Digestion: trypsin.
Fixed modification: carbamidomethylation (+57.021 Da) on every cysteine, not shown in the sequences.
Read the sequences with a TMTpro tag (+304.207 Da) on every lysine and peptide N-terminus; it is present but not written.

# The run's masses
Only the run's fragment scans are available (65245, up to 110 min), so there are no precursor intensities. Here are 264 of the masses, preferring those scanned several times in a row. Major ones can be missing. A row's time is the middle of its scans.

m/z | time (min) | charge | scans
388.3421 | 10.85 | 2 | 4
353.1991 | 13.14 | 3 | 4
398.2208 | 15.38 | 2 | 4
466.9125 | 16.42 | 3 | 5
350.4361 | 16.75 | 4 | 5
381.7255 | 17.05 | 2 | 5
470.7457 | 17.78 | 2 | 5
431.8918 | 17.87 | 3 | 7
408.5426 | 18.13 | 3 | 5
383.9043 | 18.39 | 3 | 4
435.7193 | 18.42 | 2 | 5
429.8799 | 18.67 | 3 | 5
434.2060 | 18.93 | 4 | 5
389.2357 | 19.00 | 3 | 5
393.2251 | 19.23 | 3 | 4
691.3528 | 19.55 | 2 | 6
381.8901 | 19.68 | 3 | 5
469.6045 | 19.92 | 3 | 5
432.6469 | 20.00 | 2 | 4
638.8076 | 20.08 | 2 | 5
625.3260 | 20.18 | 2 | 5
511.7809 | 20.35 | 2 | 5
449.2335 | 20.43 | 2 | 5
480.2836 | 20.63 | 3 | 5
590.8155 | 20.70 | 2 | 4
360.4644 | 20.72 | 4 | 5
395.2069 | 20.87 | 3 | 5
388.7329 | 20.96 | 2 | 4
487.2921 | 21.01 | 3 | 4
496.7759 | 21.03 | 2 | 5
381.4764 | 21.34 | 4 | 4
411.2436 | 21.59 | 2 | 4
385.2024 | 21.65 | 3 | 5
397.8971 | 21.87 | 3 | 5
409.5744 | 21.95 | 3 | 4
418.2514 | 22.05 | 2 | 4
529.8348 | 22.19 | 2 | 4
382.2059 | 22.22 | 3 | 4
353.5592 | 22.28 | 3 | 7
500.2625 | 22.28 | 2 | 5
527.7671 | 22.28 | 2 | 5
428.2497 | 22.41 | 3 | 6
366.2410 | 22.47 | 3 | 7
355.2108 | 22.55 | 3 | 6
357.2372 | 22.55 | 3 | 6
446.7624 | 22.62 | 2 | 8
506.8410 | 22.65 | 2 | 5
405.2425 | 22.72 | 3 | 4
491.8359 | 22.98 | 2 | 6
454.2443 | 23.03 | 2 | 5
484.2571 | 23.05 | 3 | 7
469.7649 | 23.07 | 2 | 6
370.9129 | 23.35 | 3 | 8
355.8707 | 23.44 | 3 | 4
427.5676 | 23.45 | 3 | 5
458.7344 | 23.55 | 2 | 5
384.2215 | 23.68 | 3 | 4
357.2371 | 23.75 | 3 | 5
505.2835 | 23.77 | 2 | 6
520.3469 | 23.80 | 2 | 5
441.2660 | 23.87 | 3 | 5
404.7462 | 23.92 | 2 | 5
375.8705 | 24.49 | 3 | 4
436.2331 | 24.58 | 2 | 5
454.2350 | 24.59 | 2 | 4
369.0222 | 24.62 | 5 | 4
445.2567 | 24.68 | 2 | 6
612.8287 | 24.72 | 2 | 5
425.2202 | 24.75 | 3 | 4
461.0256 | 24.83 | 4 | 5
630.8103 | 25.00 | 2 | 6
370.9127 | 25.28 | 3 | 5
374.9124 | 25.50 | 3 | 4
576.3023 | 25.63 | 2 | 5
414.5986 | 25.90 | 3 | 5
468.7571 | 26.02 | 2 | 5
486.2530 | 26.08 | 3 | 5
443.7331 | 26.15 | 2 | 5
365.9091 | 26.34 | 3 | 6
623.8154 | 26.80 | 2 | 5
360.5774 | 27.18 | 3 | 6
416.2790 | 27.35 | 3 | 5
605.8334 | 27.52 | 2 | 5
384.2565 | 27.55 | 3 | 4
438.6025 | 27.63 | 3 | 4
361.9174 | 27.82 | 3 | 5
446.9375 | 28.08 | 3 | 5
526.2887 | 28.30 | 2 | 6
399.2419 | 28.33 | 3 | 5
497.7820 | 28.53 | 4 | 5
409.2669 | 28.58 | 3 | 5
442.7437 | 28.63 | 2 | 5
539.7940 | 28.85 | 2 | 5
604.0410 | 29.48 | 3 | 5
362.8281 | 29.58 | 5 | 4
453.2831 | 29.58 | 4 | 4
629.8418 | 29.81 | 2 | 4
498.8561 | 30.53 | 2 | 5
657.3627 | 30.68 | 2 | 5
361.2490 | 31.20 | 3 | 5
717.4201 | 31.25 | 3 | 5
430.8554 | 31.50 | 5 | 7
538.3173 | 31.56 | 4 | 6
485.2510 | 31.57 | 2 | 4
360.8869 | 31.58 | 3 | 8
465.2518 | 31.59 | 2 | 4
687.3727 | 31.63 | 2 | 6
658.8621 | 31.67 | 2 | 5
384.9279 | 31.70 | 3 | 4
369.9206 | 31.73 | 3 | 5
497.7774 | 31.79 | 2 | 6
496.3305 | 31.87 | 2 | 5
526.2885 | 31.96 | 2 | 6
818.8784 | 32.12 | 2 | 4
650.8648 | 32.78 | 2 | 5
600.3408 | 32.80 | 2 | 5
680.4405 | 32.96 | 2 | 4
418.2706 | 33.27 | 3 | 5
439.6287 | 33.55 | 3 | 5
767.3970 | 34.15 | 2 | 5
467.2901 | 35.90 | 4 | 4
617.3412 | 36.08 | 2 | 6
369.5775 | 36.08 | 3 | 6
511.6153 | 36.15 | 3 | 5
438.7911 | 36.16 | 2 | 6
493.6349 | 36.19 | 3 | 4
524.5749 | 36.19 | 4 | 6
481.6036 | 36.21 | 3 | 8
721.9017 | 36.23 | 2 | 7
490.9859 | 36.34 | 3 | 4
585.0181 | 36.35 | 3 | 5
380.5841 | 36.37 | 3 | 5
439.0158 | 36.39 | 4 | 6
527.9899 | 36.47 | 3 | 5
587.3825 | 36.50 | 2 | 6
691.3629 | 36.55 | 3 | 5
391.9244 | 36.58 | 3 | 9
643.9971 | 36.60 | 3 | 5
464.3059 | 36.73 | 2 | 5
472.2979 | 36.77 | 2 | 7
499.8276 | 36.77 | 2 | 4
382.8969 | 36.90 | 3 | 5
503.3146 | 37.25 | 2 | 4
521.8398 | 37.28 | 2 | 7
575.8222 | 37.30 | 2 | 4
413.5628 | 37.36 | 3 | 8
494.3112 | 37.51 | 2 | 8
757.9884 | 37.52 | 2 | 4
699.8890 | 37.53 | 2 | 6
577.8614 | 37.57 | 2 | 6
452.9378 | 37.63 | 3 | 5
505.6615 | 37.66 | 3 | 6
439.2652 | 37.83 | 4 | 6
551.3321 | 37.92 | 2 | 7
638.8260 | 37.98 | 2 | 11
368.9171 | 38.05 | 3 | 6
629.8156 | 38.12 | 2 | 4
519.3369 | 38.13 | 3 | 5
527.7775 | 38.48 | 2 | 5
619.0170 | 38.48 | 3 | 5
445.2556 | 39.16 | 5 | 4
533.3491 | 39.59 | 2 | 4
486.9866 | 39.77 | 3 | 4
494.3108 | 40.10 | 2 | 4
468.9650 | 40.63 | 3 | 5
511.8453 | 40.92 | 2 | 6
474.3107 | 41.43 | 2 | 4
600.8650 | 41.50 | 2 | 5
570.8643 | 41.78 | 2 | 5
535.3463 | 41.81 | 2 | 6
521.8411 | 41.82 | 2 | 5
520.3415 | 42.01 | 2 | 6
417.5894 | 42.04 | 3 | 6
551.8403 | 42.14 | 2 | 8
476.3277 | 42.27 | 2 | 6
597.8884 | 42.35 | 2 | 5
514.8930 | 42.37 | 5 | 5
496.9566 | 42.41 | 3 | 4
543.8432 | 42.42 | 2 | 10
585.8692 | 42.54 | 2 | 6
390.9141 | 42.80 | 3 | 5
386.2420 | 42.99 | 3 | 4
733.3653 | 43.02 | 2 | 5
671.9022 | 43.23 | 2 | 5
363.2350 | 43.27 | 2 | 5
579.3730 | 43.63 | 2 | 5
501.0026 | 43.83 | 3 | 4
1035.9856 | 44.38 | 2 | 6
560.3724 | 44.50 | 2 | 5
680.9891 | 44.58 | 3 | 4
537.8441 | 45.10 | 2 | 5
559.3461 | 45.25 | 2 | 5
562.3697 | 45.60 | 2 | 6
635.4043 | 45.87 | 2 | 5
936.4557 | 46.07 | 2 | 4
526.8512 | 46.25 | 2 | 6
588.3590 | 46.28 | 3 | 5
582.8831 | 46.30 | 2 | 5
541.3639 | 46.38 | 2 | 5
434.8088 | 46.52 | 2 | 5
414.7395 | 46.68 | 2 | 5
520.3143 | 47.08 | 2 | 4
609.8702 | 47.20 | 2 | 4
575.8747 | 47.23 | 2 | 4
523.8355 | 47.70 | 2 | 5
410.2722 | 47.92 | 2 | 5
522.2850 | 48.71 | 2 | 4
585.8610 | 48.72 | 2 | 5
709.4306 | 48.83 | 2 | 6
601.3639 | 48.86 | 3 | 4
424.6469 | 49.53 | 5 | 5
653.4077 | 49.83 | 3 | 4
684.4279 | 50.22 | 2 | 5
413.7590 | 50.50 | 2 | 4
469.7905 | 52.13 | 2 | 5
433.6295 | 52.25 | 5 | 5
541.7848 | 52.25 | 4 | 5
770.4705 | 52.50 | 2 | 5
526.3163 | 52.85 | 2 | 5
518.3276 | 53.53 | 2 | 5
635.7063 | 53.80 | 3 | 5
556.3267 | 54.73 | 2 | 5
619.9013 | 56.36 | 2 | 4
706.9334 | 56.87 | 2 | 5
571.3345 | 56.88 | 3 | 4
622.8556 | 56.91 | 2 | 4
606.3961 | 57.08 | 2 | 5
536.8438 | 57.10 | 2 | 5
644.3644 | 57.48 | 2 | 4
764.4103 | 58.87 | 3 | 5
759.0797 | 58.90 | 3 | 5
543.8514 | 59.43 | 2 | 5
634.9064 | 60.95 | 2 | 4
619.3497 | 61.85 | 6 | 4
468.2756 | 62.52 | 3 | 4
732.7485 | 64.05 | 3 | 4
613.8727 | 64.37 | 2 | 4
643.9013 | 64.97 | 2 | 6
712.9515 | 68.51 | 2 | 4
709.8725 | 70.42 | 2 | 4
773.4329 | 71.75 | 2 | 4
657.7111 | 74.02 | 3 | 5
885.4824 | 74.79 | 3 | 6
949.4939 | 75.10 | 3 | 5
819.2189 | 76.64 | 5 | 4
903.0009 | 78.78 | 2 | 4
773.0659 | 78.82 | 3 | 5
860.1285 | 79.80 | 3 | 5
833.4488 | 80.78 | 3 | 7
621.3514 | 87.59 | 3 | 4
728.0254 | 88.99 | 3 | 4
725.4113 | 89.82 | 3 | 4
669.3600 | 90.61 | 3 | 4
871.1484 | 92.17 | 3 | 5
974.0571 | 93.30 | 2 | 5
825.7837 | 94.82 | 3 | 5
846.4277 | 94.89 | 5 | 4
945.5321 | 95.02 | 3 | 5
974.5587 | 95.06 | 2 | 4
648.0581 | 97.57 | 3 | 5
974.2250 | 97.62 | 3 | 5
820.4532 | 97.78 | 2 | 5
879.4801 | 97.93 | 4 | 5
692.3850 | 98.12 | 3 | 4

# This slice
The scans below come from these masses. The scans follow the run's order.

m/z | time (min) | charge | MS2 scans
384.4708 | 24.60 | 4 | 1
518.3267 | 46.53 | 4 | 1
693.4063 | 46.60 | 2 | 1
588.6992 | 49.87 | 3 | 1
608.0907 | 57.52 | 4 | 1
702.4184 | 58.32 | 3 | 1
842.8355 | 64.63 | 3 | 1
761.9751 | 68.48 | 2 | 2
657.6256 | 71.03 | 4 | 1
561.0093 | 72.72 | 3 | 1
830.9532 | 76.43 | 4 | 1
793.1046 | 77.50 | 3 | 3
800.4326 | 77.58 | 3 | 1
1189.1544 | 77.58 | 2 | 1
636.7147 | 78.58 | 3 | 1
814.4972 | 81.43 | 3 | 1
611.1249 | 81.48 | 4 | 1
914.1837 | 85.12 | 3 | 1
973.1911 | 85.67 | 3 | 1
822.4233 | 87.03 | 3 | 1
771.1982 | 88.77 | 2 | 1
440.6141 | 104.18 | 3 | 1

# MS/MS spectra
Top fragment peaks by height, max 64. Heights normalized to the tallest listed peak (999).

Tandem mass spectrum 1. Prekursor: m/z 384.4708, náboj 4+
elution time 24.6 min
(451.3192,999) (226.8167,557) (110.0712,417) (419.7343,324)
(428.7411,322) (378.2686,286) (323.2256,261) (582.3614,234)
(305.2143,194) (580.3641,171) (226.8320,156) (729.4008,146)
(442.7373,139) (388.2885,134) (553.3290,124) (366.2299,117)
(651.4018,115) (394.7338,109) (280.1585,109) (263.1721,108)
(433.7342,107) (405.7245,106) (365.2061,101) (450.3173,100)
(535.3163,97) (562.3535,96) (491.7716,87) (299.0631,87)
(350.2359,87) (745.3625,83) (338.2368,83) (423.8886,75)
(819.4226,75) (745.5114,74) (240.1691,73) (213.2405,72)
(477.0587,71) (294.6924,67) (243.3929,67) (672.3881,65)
Candidate: TFHGHAEK
Probability: 99%
Marked peaks:
- y1, 451.3192
- Imm-H, 110.0712
- a1, 378.2686
- whole tag, 305.2143
- y2, 580.3641
- b4-H2O, 729.4008
- b5 2+, 442.7373
- b2, 553.3290
- y3, 651.4018
- y4 2+, 394.7338
- b5-H2O 2+, 433.7342
- b4-H2O 2+, 365.2061
- b2-H2O, 535.3163
- y2-H2O, 562.3535
- y6 2+, 491.7716

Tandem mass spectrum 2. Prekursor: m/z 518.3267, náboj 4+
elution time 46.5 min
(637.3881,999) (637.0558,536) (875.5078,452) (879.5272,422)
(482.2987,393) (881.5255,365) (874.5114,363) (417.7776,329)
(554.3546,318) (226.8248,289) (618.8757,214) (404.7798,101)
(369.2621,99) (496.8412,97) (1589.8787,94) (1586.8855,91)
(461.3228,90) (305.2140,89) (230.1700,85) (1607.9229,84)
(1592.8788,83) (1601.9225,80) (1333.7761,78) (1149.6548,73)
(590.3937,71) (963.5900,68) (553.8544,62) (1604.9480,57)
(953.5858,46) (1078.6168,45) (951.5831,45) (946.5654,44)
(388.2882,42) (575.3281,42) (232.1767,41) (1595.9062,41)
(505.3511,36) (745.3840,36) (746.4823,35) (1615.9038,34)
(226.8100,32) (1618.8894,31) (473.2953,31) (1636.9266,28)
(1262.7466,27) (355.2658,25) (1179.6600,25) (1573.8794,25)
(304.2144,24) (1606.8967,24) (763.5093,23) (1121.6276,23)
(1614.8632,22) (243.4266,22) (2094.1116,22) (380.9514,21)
Candidate: KALADEAGVKR
Probability: 99%
Marked peaks:
- y6 2+, 482.2987
- y5 2+, 417.7776
- b5 2+, 554.3546
- b6 2+, 618.8757
- b2 2+, 404.7798
- b1 2+, 369.2621
- b4 2+, 496.8412
- b3 2+, 461.3228
- whole tag, 305.2140
- y10, 1333.7761
- y8, 1149.6548
- y2-NH3, 590.3937
- y6, 963.5900
- y7, 1078.6168
- y6-NH3, 946.5654
- y8 2+, 575.3281
- y4-NH3, 746.4823
- y6-H2O 2+, 473.2953
- y9, 1262.7466
- y2 2+, 304.2144
- y4, 763.5093

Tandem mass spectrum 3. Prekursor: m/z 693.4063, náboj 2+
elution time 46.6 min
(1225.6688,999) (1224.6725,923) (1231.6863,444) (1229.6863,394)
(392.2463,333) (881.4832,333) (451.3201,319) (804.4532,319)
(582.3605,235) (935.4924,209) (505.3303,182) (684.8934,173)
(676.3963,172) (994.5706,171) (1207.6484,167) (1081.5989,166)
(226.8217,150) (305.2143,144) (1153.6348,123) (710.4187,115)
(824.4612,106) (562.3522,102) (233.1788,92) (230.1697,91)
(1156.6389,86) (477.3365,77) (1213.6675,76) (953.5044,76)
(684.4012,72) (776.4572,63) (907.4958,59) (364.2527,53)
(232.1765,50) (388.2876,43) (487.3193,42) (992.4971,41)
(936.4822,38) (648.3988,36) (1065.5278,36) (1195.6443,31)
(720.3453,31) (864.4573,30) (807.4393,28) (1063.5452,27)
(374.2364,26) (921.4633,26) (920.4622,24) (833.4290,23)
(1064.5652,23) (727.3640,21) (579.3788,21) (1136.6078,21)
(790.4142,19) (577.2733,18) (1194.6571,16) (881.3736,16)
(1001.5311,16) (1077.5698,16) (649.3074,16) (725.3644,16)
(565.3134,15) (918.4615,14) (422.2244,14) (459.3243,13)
Candidate: SIGNQMK
Probability: 99%
Marked peaks:
- b1, 392.2463
- y5, 881.4832
- y1, 451.3201
- b5, 804.4532
- y2, 582.3605
- b6, 935.4924
- b2, 505.3303
- prec-NH3 2+, 684.8934
- b4, 676.3963
- y6, 994.5706
- whole tag, 305.2143
- y3, 710.4187
- y4, 824.4612
- b3, 562.3522
- a2, 477.3365
- prec-H2O 2+, 684.4012
- a5, 776.4572
- a6, 907.4958
- a1, 364.2527
- b2-H2O, 487.3193
- a4, 648.3988
- y5-NH3, 864.4573
- y4-NH3, 807.4393
- b6-NH3, 918.4615

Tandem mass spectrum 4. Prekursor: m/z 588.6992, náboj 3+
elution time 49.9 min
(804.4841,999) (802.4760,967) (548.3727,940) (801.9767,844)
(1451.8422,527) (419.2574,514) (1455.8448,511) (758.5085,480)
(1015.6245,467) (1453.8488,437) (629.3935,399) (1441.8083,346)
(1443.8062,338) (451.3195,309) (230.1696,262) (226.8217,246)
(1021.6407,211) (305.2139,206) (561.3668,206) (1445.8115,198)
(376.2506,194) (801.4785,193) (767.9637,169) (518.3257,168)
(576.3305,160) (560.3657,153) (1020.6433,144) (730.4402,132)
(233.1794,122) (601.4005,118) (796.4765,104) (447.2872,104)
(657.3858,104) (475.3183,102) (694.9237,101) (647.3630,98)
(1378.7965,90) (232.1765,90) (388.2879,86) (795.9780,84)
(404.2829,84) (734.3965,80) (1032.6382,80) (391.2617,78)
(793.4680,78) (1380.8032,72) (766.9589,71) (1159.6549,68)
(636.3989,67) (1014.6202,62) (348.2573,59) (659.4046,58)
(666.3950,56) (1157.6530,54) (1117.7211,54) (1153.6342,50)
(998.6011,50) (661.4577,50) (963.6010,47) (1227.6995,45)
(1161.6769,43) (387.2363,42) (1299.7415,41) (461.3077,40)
Candidate: AAEASFKK
Probability: 90%
Marked peaks:
- y1, 451.3195
- whole tag, 305.2139
- b1, 376.2506
- b3, 576.3305
- b2, 447.2872
- b7 2+, 657.3858
- y7 2+, 694.9237
- b4, 647.3630
- b5, 734.3965
- a1, 348.2573
- y6 2+, 659.4046
- y4, 1117.7211

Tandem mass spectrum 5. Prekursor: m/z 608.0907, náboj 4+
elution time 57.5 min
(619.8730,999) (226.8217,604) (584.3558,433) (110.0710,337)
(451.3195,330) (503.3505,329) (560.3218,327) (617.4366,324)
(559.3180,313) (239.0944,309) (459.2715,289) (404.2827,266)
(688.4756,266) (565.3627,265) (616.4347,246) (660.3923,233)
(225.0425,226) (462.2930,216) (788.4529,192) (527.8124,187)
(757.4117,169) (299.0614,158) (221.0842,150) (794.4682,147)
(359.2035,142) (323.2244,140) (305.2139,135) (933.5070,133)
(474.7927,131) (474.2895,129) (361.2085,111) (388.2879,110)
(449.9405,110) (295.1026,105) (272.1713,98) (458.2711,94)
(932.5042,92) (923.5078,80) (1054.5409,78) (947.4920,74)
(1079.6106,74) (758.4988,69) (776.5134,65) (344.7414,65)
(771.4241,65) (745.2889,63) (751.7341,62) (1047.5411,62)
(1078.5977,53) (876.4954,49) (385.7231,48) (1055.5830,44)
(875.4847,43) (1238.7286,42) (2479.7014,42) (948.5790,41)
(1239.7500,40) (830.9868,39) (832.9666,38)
Candidate: KAN(deam)MLAHMETQNK
Probability: 95%
Marked peaks:
- b6 2+, 619.8730
- b5 2+, 584.3558
- Imm-H, 110.0710
- y1, 451.3195
- b7 3+, 459.2715
- y2, 565.3627
- b3 2+, 462.2930
- b4 2+, 527.8124
- y4, 794.4682
- whole tag, 305.2139
- y5, 923.5078
- y6, 1054.5409
- b6, 1238.7286

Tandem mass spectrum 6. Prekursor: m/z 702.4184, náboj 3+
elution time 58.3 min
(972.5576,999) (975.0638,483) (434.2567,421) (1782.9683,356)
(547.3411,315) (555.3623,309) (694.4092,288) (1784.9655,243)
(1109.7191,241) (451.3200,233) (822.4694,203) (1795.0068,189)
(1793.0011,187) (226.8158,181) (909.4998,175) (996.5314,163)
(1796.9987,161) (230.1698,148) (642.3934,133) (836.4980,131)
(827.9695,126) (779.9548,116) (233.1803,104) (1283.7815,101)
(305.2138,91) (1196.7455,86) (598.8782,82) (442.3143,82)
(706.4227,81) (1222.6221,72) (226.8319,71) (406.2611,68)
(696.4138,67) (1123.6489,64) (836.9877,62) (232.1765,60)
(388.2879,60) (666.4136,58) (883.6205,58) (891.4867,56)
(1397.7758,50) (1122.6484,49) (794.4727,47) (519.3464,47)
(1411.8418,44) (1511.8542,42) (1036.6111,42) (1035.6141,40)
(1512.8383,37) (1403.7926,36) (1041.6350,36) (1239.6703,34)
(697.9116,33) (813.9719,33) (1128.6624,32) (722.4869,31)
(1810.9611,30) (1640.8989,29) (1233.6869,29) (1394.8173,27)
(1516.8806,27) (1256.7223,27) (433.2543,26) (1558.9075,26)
Candidate: ELFQSSPEKK
Probability: 99%
Marked peaks:
- b1, 434.2567
- b2, 547.3411
- y4 2+, 555.3623
- b3, 694.4092
- y4, 1109.7191
- y1, 451.3200
- b4, 822.4694
- b5, 909.4998
- b6, 996.5314
- y6 2+, 642.3934
- y9 2+, 836.4980
- b9 2+, 827.9695
- y8 2+, 779.9548
- y6, 1283.7815
- whole tag, 305.2138
- y5, 1196.7455
- y5 2+, 598.8782
- y2 2+, 442.3143
- y7 2+, 706.4227
- b8, 1222.6221
- a1, 406.2611
- prec-H2O 3+, 696.4138
- a3, 666.4136
- y2, 883.6205
- b5-H2O, 891.4867
- a4, 794.4727
- a2, 519.3464
- y7, 1411.8418
- y7-NH3 2+, 697.9116
- y7-NH3, 1394.8173
- y8, 1558.9075

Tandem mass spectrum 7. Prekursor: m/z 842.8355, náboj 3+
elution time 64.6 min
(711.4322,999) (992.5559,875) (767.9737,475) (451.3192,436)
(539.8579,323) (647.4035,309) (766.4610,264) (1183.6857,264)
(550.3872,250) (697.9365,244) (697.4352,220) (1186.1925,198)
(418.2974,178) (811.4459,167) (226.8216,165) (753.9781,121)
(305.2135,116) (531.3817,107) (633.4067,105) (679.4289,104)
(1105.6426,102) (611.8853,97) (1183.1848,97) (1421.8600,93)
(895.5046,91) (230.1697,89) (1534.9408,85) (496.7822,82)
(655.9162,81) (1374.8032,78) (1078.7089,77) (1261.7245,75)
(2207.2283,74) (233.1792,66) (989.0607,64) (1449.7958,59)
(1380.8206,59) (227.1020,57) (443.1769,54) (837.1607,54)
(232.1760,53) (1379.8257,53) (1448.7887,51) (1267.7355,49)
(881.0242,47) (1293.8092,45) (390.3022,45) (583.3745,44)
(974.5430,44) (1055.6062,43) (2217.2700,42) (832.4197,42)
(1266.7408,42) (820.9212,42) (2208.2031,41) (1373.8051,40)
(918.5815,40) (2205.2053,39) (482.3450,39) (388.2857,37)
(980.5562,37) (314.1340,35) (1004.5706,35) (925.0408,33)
Candidate: LIKDSGAQLPESEVK
Probability: 99%
Marked peaks:
- b8 2+, 711.4322
- y6, 992.5559
- b9 2+, 767.9737
- y1, 451.3192
- b4 2+, 539.8579
- b7 2+, 647.4035
- y4, 766.4610
- y2, 550.3872
- b1, 418.2974
- whole tag, 305.2135
- b2, 531.3817
- y3, 679.4289
- y7, 1105.6426
- b6 2+, 611.8853
- b8, 1421.8600
- y5, 895.5046
- b9, 1534.9408
- y6 2+, 496.7822
- b4, 1078.7089
- b13 2+, 989.0607
- y11 13C, 1449.7958
- internal PE, 227.1020
- internal PESE, 443.1769
- prec-NH3 3+, 837.1607
- y11, 1448.7887
- b11 2+, 881.0242
- b7, 1293.8092
- a1, 390.3022
- b5 2+, 583.3745
- y6-H2O, 974.5430
- b3 2+, 482.3450
- internal PES, 314.1340

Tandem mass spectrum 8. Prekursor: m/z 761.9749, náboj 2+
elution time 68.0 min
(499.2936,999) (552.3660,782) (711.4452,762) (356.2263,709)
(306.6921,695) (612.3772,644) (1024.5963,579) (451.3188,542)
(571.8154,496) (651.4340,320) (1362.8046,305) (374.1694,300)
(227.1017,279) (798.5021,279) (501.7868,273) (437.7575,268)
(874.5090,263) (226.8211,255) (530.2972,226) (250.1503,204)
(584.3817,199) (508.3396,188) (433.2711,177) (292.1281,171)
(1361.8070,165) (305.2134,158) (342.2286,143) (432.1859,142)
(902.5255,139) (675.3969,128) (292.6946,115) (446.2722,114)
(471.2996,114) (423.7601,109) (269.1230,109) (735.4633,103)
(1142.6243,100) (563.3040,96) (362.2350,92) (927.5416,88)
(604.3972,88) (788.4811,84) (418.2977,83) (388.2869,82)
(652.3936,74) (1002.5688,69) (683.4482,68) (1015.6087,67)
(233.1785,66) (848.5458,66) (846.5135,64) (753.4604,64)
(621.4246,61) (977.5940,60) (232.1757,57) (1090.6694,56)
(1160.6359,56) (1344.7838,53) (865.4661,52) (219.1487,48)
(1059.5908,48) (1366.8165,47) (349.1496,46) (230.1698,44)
Candidate: QIELNIGK
Probability: 90%
Marked peaks:
- y1, 451.3188
- y2, 508.3396
- b1, 433.2711
- whole tag, 305.2134
- b5, 902.5255
- b3, 675.3969
- y4, 735.4633
- y3-NH3, 604.3972
- b4, 788.4811
- b6, 1015.6087
- y5, 848.5458
- prec-NH3 2+, 753.4604
- y3, 621.4246
- y6, 977.5940
- y7, 1090.6694
Probably mixed in: GHIVYQGTVPEFVTK, 3+, precursor 761.77. Ions: b2 499.2936, y2 552.3660, b3 612.3772, y3 651.4340, b4 711.4452, y4 798.5021, b5 874.5090, y5 927.5416, b6 1002.5688, y6 1024.5963, b7 1059.5908, b8 1160.6359

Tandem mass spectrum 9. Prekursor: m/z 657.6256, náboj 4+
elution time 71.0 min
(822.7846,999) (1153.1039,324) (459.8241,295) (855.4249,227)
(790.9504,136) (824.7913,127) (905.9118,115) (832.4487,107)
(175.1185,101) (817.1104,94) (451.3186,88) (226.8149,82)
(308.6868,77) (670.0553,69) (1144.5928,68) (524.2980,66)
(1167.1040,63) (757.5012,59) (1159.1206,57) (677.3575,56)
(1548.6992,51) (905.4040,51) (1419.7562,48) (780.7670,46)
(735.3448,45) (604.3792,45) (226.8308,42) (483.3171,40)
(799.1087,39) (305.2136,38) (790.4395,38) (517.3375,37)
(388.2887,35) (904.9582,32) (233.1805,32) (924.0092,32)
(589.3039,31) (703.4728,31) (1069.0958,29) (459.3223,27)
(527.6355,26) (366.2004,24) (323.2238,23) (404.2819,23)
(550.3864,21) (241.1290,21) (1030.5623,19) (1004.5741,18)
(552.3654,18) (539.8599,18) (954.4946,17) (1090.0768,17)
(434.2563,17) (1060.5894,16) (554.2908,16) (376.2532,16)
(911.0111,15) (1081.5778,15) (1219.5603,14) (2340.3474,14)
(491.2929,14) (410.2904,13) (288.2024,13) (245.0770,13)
Candidate: WEGITRPYSAEDVVKLR
Probability: 99%
Marked peaks:
- y5 2+, 459.8241
- b12 2+, 855.4249
- y11 2+, 790.9504
- y1, 175.1185
- y15 3+, 670.0553
- b6 2+, 524.2980
- b3, 677.3575
- b15 3+, 780.7670
- whole tag, 305.2136
- b4, 790.4395
- y6 2+, 517.3375
- b13 2+, 904.9582
- y3-NH3, 703.4728
- y16 2+, 1069.0958
- y11 3+, 527.6355
- b6-NH3, 1030.5623
- y15 2+, 1004.5741
- b14 2+, 954.4946
- y16-NH3 2+, 1060.5894
- y13-NH3 2+, 911.0111
- b1, 491.2929
- y4 2+, 410.2904
- y2, 288.2024

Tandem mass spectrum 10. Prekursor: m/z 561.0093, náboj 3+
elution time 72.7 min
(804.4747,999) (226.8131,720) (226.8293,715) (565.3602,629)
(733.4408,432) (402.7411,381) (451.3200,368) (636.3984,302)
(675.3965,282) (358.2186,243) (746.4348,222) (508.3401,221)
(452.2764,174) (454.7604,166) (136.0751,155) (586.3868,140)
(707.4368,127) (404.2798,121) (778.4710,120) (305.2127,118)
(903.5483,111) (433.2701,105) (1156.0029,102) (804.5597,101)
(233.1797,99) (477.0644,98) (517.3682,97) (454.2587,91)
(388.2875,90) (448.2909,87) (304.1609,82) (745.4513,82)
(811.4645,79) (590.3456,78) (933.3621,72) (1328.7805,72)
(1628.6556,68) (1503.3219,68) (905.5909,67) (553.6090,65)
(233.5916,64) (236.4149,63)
Candidate: VISEAVAAAGGK
Probability: 99%
Marked peaks:
- b5, 804.4747
- y3, 565.3602
- b4, 733.4408
- y1, 451.3200
- y4, 636.3984
- y2, 508.3401
- b3-H2O, 586.3868
- y5, 707.4368
- b1, 404.2798
- y6, 778.4710
- whole tag, 305.2127
- b6, 903.5483
- b2, 517.3682

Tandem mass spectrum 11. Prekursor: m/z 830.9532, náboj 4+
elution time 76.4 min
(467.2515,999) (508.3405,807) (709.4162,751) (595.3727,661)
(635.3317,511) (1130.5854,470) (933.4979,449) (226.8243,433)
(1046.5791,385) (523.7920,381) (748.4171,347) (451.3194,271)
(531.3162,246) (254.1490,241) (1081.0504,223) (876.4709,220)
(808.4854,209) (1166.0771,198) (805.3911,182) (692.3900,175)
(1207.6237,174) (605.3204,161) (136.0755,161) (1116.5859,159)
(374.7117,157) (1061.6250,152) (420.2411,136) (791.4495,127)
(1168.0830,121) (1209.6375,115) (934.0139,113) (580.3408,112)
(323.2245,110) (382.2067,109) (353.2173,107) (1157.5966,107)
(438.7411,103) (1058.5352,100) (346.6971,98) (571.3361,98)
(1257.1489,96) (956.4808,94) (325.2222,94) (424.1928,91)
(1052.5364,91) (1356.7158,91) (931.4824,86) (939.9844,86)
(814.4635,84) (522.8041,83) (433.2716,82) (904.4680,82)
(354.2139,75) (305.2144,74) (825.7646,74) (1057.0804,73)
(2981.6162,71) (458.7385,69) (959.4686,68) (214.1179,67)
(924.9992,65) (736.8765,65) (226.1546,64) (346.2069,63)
Candidate: DSQIQGLYFVGAGTHPGAGVPGVVNSGK
Probability: 99%
Marked peaks:
- y2, 508.3405
- y4, 709.4162
- y3, 595.3727
- b3, 635.3317
- b20 2+, 1130.5854
- b6, 933.4979
- b7, 1046.5791
- b4, 748.4171
- y1, 451.3194
- y8 2+, 531.3162
- internal GVP, 254.1490
- b19 2+, 1081.0504
- b5, 876.4709
- y5, 808.4854
- y4-NH3, 692.3900
- b22 2+, 1207.6237
- Imm-Y, 136.0755
- y8, 1061.6250
- b1, 420.2411
- y5-NH3, 791.4495
- b8, 1209.6375
- internal PGAGV, 382.2067
- internal VPGV, 353.2173
- y4-NH3 2+, 346.6971
- b23 2+, 1257.1489
- b18 2+, 1052.5364
- b9, 1356.7158
- b15 2+, 939.9844
- y8-NH3 2+, 522.8041
- whole tag, 305.2144
- internal VN, 214.1179
- y18-NH3 2+, 924.9992
- y4-H2O 2+, 346.2069

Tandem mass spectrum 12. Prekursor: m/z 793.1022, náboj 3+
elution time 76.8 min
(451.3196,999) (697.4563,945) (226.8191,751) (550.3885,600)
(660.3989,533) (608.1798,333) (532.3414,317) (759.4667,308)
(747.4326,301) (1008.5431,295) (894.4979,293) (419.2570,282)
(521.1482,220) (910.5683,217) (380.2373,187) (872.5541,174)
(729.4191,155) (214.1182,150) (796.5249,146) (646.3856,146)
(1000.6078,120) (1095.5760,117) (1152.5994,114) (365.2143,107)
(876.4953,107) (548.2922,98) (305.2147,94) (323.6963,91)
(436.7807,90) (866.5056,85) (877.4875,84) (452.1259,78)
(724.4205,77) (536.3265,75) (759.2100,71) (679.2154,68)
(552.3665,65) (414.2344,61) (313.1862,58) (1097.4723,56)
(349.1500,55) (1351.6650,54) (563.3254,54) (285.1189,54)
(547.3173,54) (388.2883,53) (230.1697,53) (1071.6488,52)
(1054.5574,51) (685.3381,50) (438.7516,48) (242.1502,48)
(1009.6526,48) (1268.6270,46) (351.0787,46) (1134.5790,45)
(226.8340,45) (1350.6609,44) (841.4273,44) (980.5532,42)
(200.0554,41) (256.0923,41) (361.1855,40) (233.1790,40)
Candidate: NIQSFNSGDTVNVFVK
Probability: 99%
Marked peaks:
- y1, 451.3196
- y3, 697.4563
- y2, 550.3885
- b3, 660.3989
- b2, 532.3414
- b4, 747.4326
- b6, 1008.5431
- b5, 894.4979
- b1, 419.2570
- y5, 910.5683
- b4-H2O, 729.4191
- internal VN, 214.1182
- y4, 796.5249
- b7, 1095.5760
- b8, 1152.5994
- b5-H2O, 876.4953
- whole tag, 305.2147
- a5, 866.5056
- internal TVNV, 414.2344
- internal VNV, 313.1862
- internal SFN, 349.1500
- b10-H2O 13C, 1351.6650
- internal IQ, 242.1502
- b8-H2O, 1134.5790
- b10-H2O, 1350.6609
- a6, 980.5532
- internal NVF, 361.1855

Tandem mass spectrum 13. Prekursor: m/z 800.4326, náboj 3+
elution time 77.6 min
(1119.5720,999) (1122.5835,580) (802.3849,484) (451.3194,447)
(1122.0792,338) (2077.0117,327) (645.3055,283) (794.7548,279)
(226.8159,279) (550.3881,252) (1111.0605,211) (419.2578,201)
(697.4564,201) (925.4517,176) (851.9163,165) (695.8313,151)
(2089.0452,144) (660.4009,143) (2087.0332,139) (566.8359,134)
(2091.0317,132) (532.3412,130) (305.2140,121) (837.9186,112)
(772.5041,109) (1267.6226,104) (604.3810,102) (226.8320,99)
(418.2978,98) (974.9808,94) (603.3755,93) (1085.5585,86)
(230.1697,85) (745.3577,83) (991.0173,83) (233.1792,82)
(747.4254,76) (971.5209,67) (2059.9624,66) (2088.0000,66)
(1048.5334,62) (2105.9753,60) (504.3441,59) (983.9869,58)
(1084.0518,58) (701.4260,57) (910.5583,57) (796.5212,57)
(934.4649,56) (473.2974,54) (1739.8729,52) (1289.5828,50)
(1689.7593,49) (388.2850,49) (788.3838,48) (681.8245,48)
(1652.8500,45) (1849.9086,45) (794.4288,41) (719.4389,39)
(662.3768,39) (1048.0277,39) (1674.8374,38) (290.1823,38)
Against scan 12, the neutral mass is about 21.99 Da heavier. Shared peaks include that scan's b2, b3, b4, y1, y2, y3, y4 and y5.
Candidate: NIQSFNSGDTVNVFVK with a sodium ion in place of a proton (+21.982 Da) (unlocalised)
Probability: 90%
Marked peaks:
- y1, 451.3194
- prec-NH3 3+, 794.7548
- y2, 550.3881
- b1, 419.2578
- y3, 697.4564
- b3, 660.4009
- b2, 532.3412
- whole tag, 305.2140
- y15 2+, 991.0173
- b4, 747.4254
- a2, 504.3441
- y5, 910.5583
- y4, 796.5212
- y14 2+, 934.4649
- y13, 1739.8729
- b9, 1289.5828
- y12, 1652.8500
- b14, 1849.9086
- prec-H2O 3+, 794.4288
- a4, 719.4389

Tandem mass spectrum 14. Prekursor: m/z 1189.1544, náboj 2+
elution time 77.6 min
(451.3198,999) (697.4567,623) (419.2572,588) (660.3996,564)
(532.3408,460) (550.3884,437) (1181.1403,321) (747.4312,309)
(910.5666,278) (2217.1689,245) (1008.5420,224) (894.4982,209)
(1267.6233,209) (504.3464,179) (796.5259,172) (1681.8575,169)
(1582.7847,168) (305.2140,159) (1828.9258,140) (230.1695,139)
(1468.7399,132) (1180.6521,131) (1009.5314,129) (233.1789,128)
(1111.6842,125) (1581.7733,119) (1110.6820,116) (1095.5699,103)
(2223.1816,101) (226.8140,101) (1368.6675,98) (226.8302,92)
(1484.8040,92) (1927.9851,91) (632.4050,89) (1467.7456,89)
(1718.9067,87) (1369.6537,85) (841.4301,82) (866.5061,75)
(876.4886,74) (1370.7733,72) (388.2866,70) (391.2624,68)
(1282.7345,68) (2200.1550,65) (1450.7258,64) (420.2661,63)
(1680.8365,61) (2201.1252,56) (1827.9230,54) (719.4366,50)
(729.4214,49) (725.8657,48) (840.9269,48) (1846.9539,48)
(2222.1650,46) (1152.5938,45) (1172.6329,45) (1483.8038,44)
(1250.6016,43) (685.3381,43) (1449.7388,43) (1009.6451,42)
The same neutral mass as scan 12, at another charge. Shared peaks include scan 12's b6, b7, b8, y1, y2, y3, y4 and y5.
Candidate: NIQSFNSGDTVNVFVK
Probability: 99%
Marked peaks:
- y1, 451.3198
- y3, 697.4567
- b1, 419.2572
- b3, 660.3996
- b2, 532.3408
- y2, 550.3884
- b4, 747.4312
- y5, 910.5666
- b6, 1008.5420
- b5, 894.4982
- b9, 1267.6233
- a2, 504.3464
- y4, 796.5259
- b12 13C, 1582.7847
- whole tag, 305.2140
- y14-NH3, 1828.9258
- b11 13C, 1468.7399
- y7 13C, 1111.6842
- b12, 1581.7733
- y7, 1110.6820
- b7, 1095.5699
- b10, 1368.6675
- a3, 632.4050
- b11, 1467.7456
- a5, 866.5061
- b5-H2O, 876.4886
- a1, 391.2624
- y9, 1282.7345
- b11-NH3, 1450.7258
- b13, 1680.8365
- b14, 1827.9230
- a4, 719.4366
- b4-H2O, 729.4214
- b8, 1152.5938
- y11, 1483.8038
- b9-NH3, 1250.6016
- b11-H2O, 1449.7388
- y6, 1009.6451

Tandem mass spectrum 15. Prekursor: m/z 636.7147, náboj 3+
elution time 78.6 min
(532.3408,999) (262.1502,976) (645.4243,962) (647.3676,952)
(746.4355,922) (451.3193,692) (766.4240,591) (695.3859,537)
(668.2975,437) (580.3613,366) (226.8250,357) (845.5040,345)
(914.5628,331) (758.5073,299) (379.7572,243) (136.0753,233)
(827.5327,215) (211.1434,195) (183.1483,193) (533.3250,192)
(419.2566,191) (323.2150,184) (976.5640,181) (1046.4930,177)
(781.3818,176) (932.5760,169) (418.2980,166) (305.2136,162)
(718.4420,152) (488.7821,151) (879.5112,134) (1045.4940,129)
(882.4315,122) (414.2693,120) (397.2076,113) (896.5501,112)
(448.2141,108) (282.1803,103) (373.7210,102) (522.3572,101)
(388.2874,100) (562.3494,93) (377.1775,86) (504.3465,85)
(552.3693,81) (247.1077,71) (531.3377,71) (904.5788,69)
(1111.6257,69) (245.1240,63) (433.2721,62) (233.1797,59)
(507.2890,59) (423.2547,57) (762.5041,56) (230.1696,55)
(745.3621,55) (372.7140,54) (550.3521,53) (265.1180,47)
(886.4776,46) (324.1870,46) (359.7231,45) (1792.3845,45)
Candidate: NLILSSPLADEK
Probability: 99%
Marked peaks:
- b2, 532.3408
- b3, 645.4243
- y1, 451.3193
- y4, 766.4240
- y3, 695.3859
- y2, 580.3613
- b6-H2O, 914.5628
- b4, 758.5073
- b5-H2O, 827.5327
- internal PL, 211.1434
- internal PL-CO, 183.1483
- b1, 419.2566
- y6, 976.5640
- b6, 932.5760
- whole tag, 305.2136
- y6 2+, 488.7821
- y5, 879.5112
- internal PLAD, 397.2076
- internal PLA, 282.1803
- y2-H2O, 562.3494
- a2, 504.3465
- a6, 904.5788

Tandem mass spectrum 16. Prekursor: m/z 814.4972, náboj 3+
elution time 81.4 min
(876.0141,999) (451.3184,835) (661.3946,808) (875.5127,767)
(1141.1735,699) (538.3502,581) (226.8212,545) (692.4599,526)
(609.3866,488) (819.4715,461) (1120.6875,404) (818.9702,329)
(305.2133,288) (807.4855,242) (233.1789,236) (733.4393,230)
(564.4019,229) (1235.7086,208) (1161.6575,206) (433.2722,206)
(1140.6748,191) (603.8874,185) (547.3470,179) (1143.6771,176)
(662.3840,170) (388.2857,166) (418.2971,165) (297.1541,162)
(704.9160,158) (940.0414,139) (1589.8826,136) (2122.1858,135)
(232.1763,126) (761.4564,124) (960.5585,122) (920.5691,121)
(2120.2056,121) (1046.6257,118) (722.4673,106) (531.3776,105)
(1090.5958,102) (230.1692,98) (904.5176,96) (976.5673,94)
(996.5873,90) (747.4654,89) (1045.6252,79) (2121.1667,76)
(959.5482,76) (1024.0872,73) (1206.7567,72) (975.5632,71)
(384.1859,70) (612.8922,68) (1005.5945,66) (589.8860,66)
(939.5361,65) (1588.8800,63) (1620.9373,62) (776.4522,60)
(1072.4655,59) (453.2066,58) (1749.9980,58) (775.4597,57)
Candidate: QLDKLN(deam)SLLDGALK
Probability: 99%
Marked peaks:
- b10 2+ 13C, 876.0141
- y1, 451.3184
- b10 2+, 875.5127
- y4, 692.4599
- y8, 1120.6875
- whole tag, 305.2133
- y5, 807.4855
- y2, 564.4019
- y9, 1235.7086
- b1, 433.2722
- b5 2+, 603.8874
- b4 2+, 547.3470
- b7 2+, 704.9160
- b12 2+ 13C, 940.0414
- b8 2+, 761.4564
- y6, 920.5691
- y13-NH3 2+, 996.5873
- b5, 1206.7567
- b12 2+, 939.5361

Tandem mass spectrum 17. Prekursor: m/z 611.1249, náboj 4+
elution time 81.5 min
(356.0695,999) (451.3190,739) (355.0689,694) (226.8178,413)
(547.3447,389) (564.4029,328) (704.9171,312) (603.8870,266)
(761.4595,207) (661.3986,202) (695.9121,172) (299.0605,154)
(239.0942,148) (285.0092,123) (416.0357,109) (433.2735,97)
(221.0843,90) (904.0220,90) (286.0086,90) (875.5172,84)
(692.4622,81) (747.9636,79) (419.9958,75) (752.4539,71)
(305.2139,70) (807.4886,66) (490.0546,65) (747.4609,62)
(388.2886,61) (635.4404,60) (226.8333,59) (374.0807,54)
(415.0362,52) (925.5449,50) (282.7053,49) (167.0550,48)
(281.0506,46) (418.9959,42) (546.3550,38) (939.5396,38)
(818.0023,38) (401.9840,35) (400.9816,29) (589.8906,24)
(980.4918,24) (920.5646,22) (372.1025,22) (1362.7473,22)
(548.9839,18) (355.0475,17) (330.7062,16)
Same neutral mass as scan 16, at another charge and at about the same time. Recurring here: that scan's b8 2+, b10 2+, b12 2+, y1, y2, y4, y5 and y6.
Candidate: QLDKLN(deam)SLLDGALK
Probability: 99%
Marked peaks:
- y1, 451.3190
- b4 2+, 547.3447
- y2, 564.4029
- b7 2+, 704.9171
- b5 2+, 603.8870
- b8 2+, 761.4595
- b6 2+, 661.3986
- b7-H2O 2+, 695.9121
- b1, 433.2735
- b11 2+, 904.0220
- b10 2+, 875.5172
- y4, 692.4622
- b8-H2O 2+, 752.4539
- whole tag, 305.2139
- y5, 807.4886
- y3, 635.4404
- y2 2+, 282.7053
- b2, 546.3550
- b12 2+, 939.5396
- b9 2+, 818.0023
- y6, 920.5646

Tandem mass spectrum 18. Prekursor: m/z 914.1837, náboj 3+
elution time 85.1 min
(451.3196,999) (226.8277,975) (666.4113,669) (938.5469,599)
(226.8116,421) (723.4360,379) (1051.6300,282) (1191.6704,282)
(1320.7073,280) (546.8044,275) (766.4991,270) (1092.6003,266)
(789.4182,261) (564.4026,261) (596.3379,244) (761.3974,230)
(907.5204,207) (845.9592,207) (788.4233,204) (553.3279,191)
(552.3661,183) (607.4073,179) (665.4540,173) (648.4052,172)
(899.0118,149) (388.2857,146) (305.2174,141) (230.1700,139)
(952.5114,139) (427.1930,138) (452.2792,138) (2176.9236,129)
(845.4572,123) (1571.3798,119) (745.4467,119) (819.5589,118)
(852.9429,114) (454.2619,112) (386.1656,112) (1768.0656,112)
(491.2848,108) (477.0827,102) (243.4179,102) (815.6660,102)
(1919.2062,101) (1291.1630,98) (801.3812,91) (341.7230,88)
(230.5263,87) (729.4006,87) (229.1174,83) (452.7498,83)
Candidate: FTIGPSGQVEQQLIGDTTLK
Probability: 99%
Marked peaks:
- y1, 451.3196
- b3, 666.4113
- y6, 938.5469
- b4, 723.4360
- y7, 1051.6300
- b9, 1191.6704
- b10, 1320.7073
- y4, 766.4991
- b8, 1092.6003
- y2, 564.4026
- b6, 907.5204
- b2, 553.3279
- y3, 665.4540
- b3-H2O, 648.4052
- y15-NH3 2+, 952.5114
- b1, 452.2792
- internal EQQ, 386.1656
- internal VE, 229.1174

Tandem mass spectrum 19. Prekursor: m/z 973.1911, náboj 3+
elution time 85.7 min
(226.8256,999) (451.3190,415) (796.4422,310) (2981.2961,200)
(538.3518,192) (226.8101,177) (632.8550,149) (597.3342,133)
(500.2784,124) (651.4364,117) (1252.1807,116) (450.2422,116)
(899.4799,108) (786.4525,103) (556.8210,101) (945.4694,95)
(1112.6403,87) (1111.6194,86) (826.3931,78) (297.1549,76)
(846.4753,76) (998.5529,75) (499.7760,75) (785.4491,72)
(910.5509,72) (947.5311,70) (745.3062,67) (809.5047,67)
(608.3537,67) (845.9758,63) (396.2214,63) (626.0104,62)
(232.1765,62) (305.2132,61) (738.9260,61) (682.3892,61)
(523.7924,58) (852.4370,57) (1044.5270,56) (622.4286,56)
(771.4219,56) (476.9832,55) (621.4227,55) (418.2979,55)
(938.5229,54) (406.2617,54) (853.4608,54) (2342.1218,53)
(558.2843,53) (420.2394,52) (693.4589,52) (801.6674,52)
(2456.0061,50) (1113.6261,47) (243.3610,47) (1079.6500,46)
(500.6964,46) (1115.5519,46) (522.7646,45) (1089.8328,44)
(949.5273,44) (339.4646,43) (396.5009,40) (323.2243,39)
Candidate: TTTYQVLLFEQDYTTSAISK
Probability: 99%
Marked peaks:
- y1, 451.3190
- y2, 538.3518
- y3, 651.4364
- b5, 899.4799
- b7, 1111.6194
- b6, 998.5529
- y6, 910.5509
- y5, 809.5047
- b3, 608.3537
- whole tag, 305.2132
- b4, 771.4219
- b1, 406.2617

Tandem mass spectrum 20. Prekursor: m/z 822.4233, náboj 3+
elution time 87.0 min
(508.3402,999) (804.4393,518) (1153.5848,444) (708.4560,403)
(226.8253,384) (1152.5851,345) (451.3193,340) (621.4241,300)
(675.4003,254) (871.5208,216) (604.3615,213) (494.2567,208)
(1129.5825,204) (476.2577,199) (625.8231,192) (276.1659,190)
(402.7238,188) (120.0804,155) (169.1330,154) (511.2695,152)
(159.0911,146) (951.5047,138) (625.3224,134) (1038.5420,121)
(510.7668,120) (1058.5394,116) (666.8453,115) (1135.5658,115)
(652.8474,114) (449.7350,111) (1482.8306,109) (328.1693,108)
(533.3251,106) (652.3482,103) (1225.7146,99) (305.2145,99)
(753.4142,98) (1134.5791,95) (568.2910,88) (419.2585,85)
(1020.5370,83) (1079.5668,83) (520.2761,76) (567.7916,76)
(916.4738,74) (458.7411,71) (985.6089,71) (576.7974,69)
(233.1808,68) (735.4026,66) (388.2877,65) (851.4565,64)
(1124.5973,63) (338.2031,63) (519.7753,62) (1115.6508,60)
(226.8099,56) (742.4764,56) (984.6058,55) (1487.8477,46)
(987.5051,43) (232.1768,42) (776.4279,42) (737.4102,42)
Candidate: VFDSYAAAWADLNNDGK
Probability: 99%
Marked peaks:
- y2, 508.3402
- y1, 451.3193
- b8, 1129.5825
- Imm-F, 120.0804
- Imm-W, 159.0911
- b7, 1058.5394
- whole tag, 305.2145
- b4, 753.4142
- y7, 1079.5668
- b5, 916.4738
- b4-H2O, 735.4026
- y5, 851.4565
- b6, 987.5051
- y4, 737.4102
Probably mixed in: EVAAEFSNPVMLYSIGK, 3+, precursor 821.79. Ions: b2 533.3251, b3 604.3615, y3 621.4241, b4 675.4003, y4 708.4560, b5 804.4393, y5 871.5208, b6 951.5047, y6 984.6058, b7 1038.5420, y7 1115.6508, b8 1152.5851

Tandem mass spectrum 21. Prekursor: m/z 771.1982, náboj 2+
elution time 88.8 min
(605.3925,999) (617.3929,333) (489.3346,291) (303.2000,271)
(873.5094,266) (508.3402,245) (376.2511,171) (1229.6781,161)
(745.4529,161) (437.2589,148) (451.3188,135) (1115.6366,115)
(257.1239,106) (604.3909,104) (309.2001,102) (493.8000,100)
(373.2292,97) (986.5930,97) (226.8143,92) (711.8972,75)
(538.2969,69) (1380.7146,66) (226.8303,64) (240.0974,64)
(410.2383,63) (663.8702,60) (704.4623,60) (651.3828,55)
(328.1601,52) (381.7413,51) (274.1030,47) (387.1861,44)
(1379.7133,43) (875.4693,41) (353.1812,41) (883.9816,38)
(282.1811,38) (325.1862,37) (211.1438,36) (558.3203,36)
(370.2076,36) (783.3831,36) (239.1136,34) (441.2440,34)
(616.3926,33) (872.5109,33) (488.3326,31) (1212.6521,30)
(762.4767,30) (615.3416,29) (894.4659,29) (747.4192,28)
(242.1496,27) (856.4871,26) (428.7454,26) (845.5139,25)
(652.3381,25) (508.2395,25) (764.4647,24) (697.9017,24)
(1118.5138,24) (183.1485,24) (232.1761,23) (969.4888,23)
Candidate: not identified

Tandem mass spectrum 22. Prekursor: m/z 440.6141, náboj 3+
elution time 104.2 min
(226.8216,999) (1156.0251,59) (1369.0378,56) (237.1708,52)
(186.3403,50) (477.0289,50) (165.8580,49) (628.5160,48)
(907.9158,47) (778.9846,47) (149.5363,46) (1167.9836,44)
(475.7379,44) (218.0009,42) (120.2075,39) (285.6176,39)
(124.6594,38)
Candidate: no peptide assigned

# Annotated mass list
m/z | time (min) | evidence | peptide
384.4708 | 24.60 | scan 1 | TFHGHAEK
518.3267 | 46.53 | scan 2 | KALADEAGVKR
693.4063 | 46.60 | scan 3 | SIGNQMK
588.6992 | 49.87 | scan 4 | AAEASFKK
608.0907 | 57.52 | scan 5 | KAN(deam)MLAHMETQNK
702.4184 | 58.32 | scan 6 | ELFQSSPEKK
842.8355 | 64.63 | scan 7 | LIKDSGAQLPESEVK
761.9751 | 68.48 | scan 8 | QIELNIGK
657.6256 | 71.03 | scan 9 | WEGITRPYSAEDVVKLR
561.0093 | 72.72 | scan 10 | VISEAVAAAGGK
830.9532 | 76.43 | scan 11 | DSQIQGLYFVGAGTHPGAGVPGVVNSGK
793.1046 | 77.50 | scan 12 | NIQSFNSGDTVNVFVK
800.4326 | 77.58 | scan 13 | NIQSFNSGDTVNVFVK + a sodium ion in place of a proton (+21.982 Da) (site open)
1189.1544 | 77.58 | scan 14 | NIQSFNSGDTVNVFVK
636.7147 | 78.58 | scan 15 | NLILSSPLADEK
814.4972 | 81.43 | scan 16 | QLDKLN(deam)SLLDGALK
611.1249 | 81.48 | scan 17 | QLDKLN(deam)SLLDGALK
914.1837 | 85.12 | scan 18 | FTIGPSGQVEQQLIGDTTLK
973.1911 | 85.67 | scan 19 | TTTYQVLLFEQDYTTSAISK
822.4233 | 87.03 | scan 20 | VFDSYAAAWADLNNDGK
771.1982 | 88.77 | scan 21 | unlabelled
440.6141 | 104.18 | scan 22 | unlabelled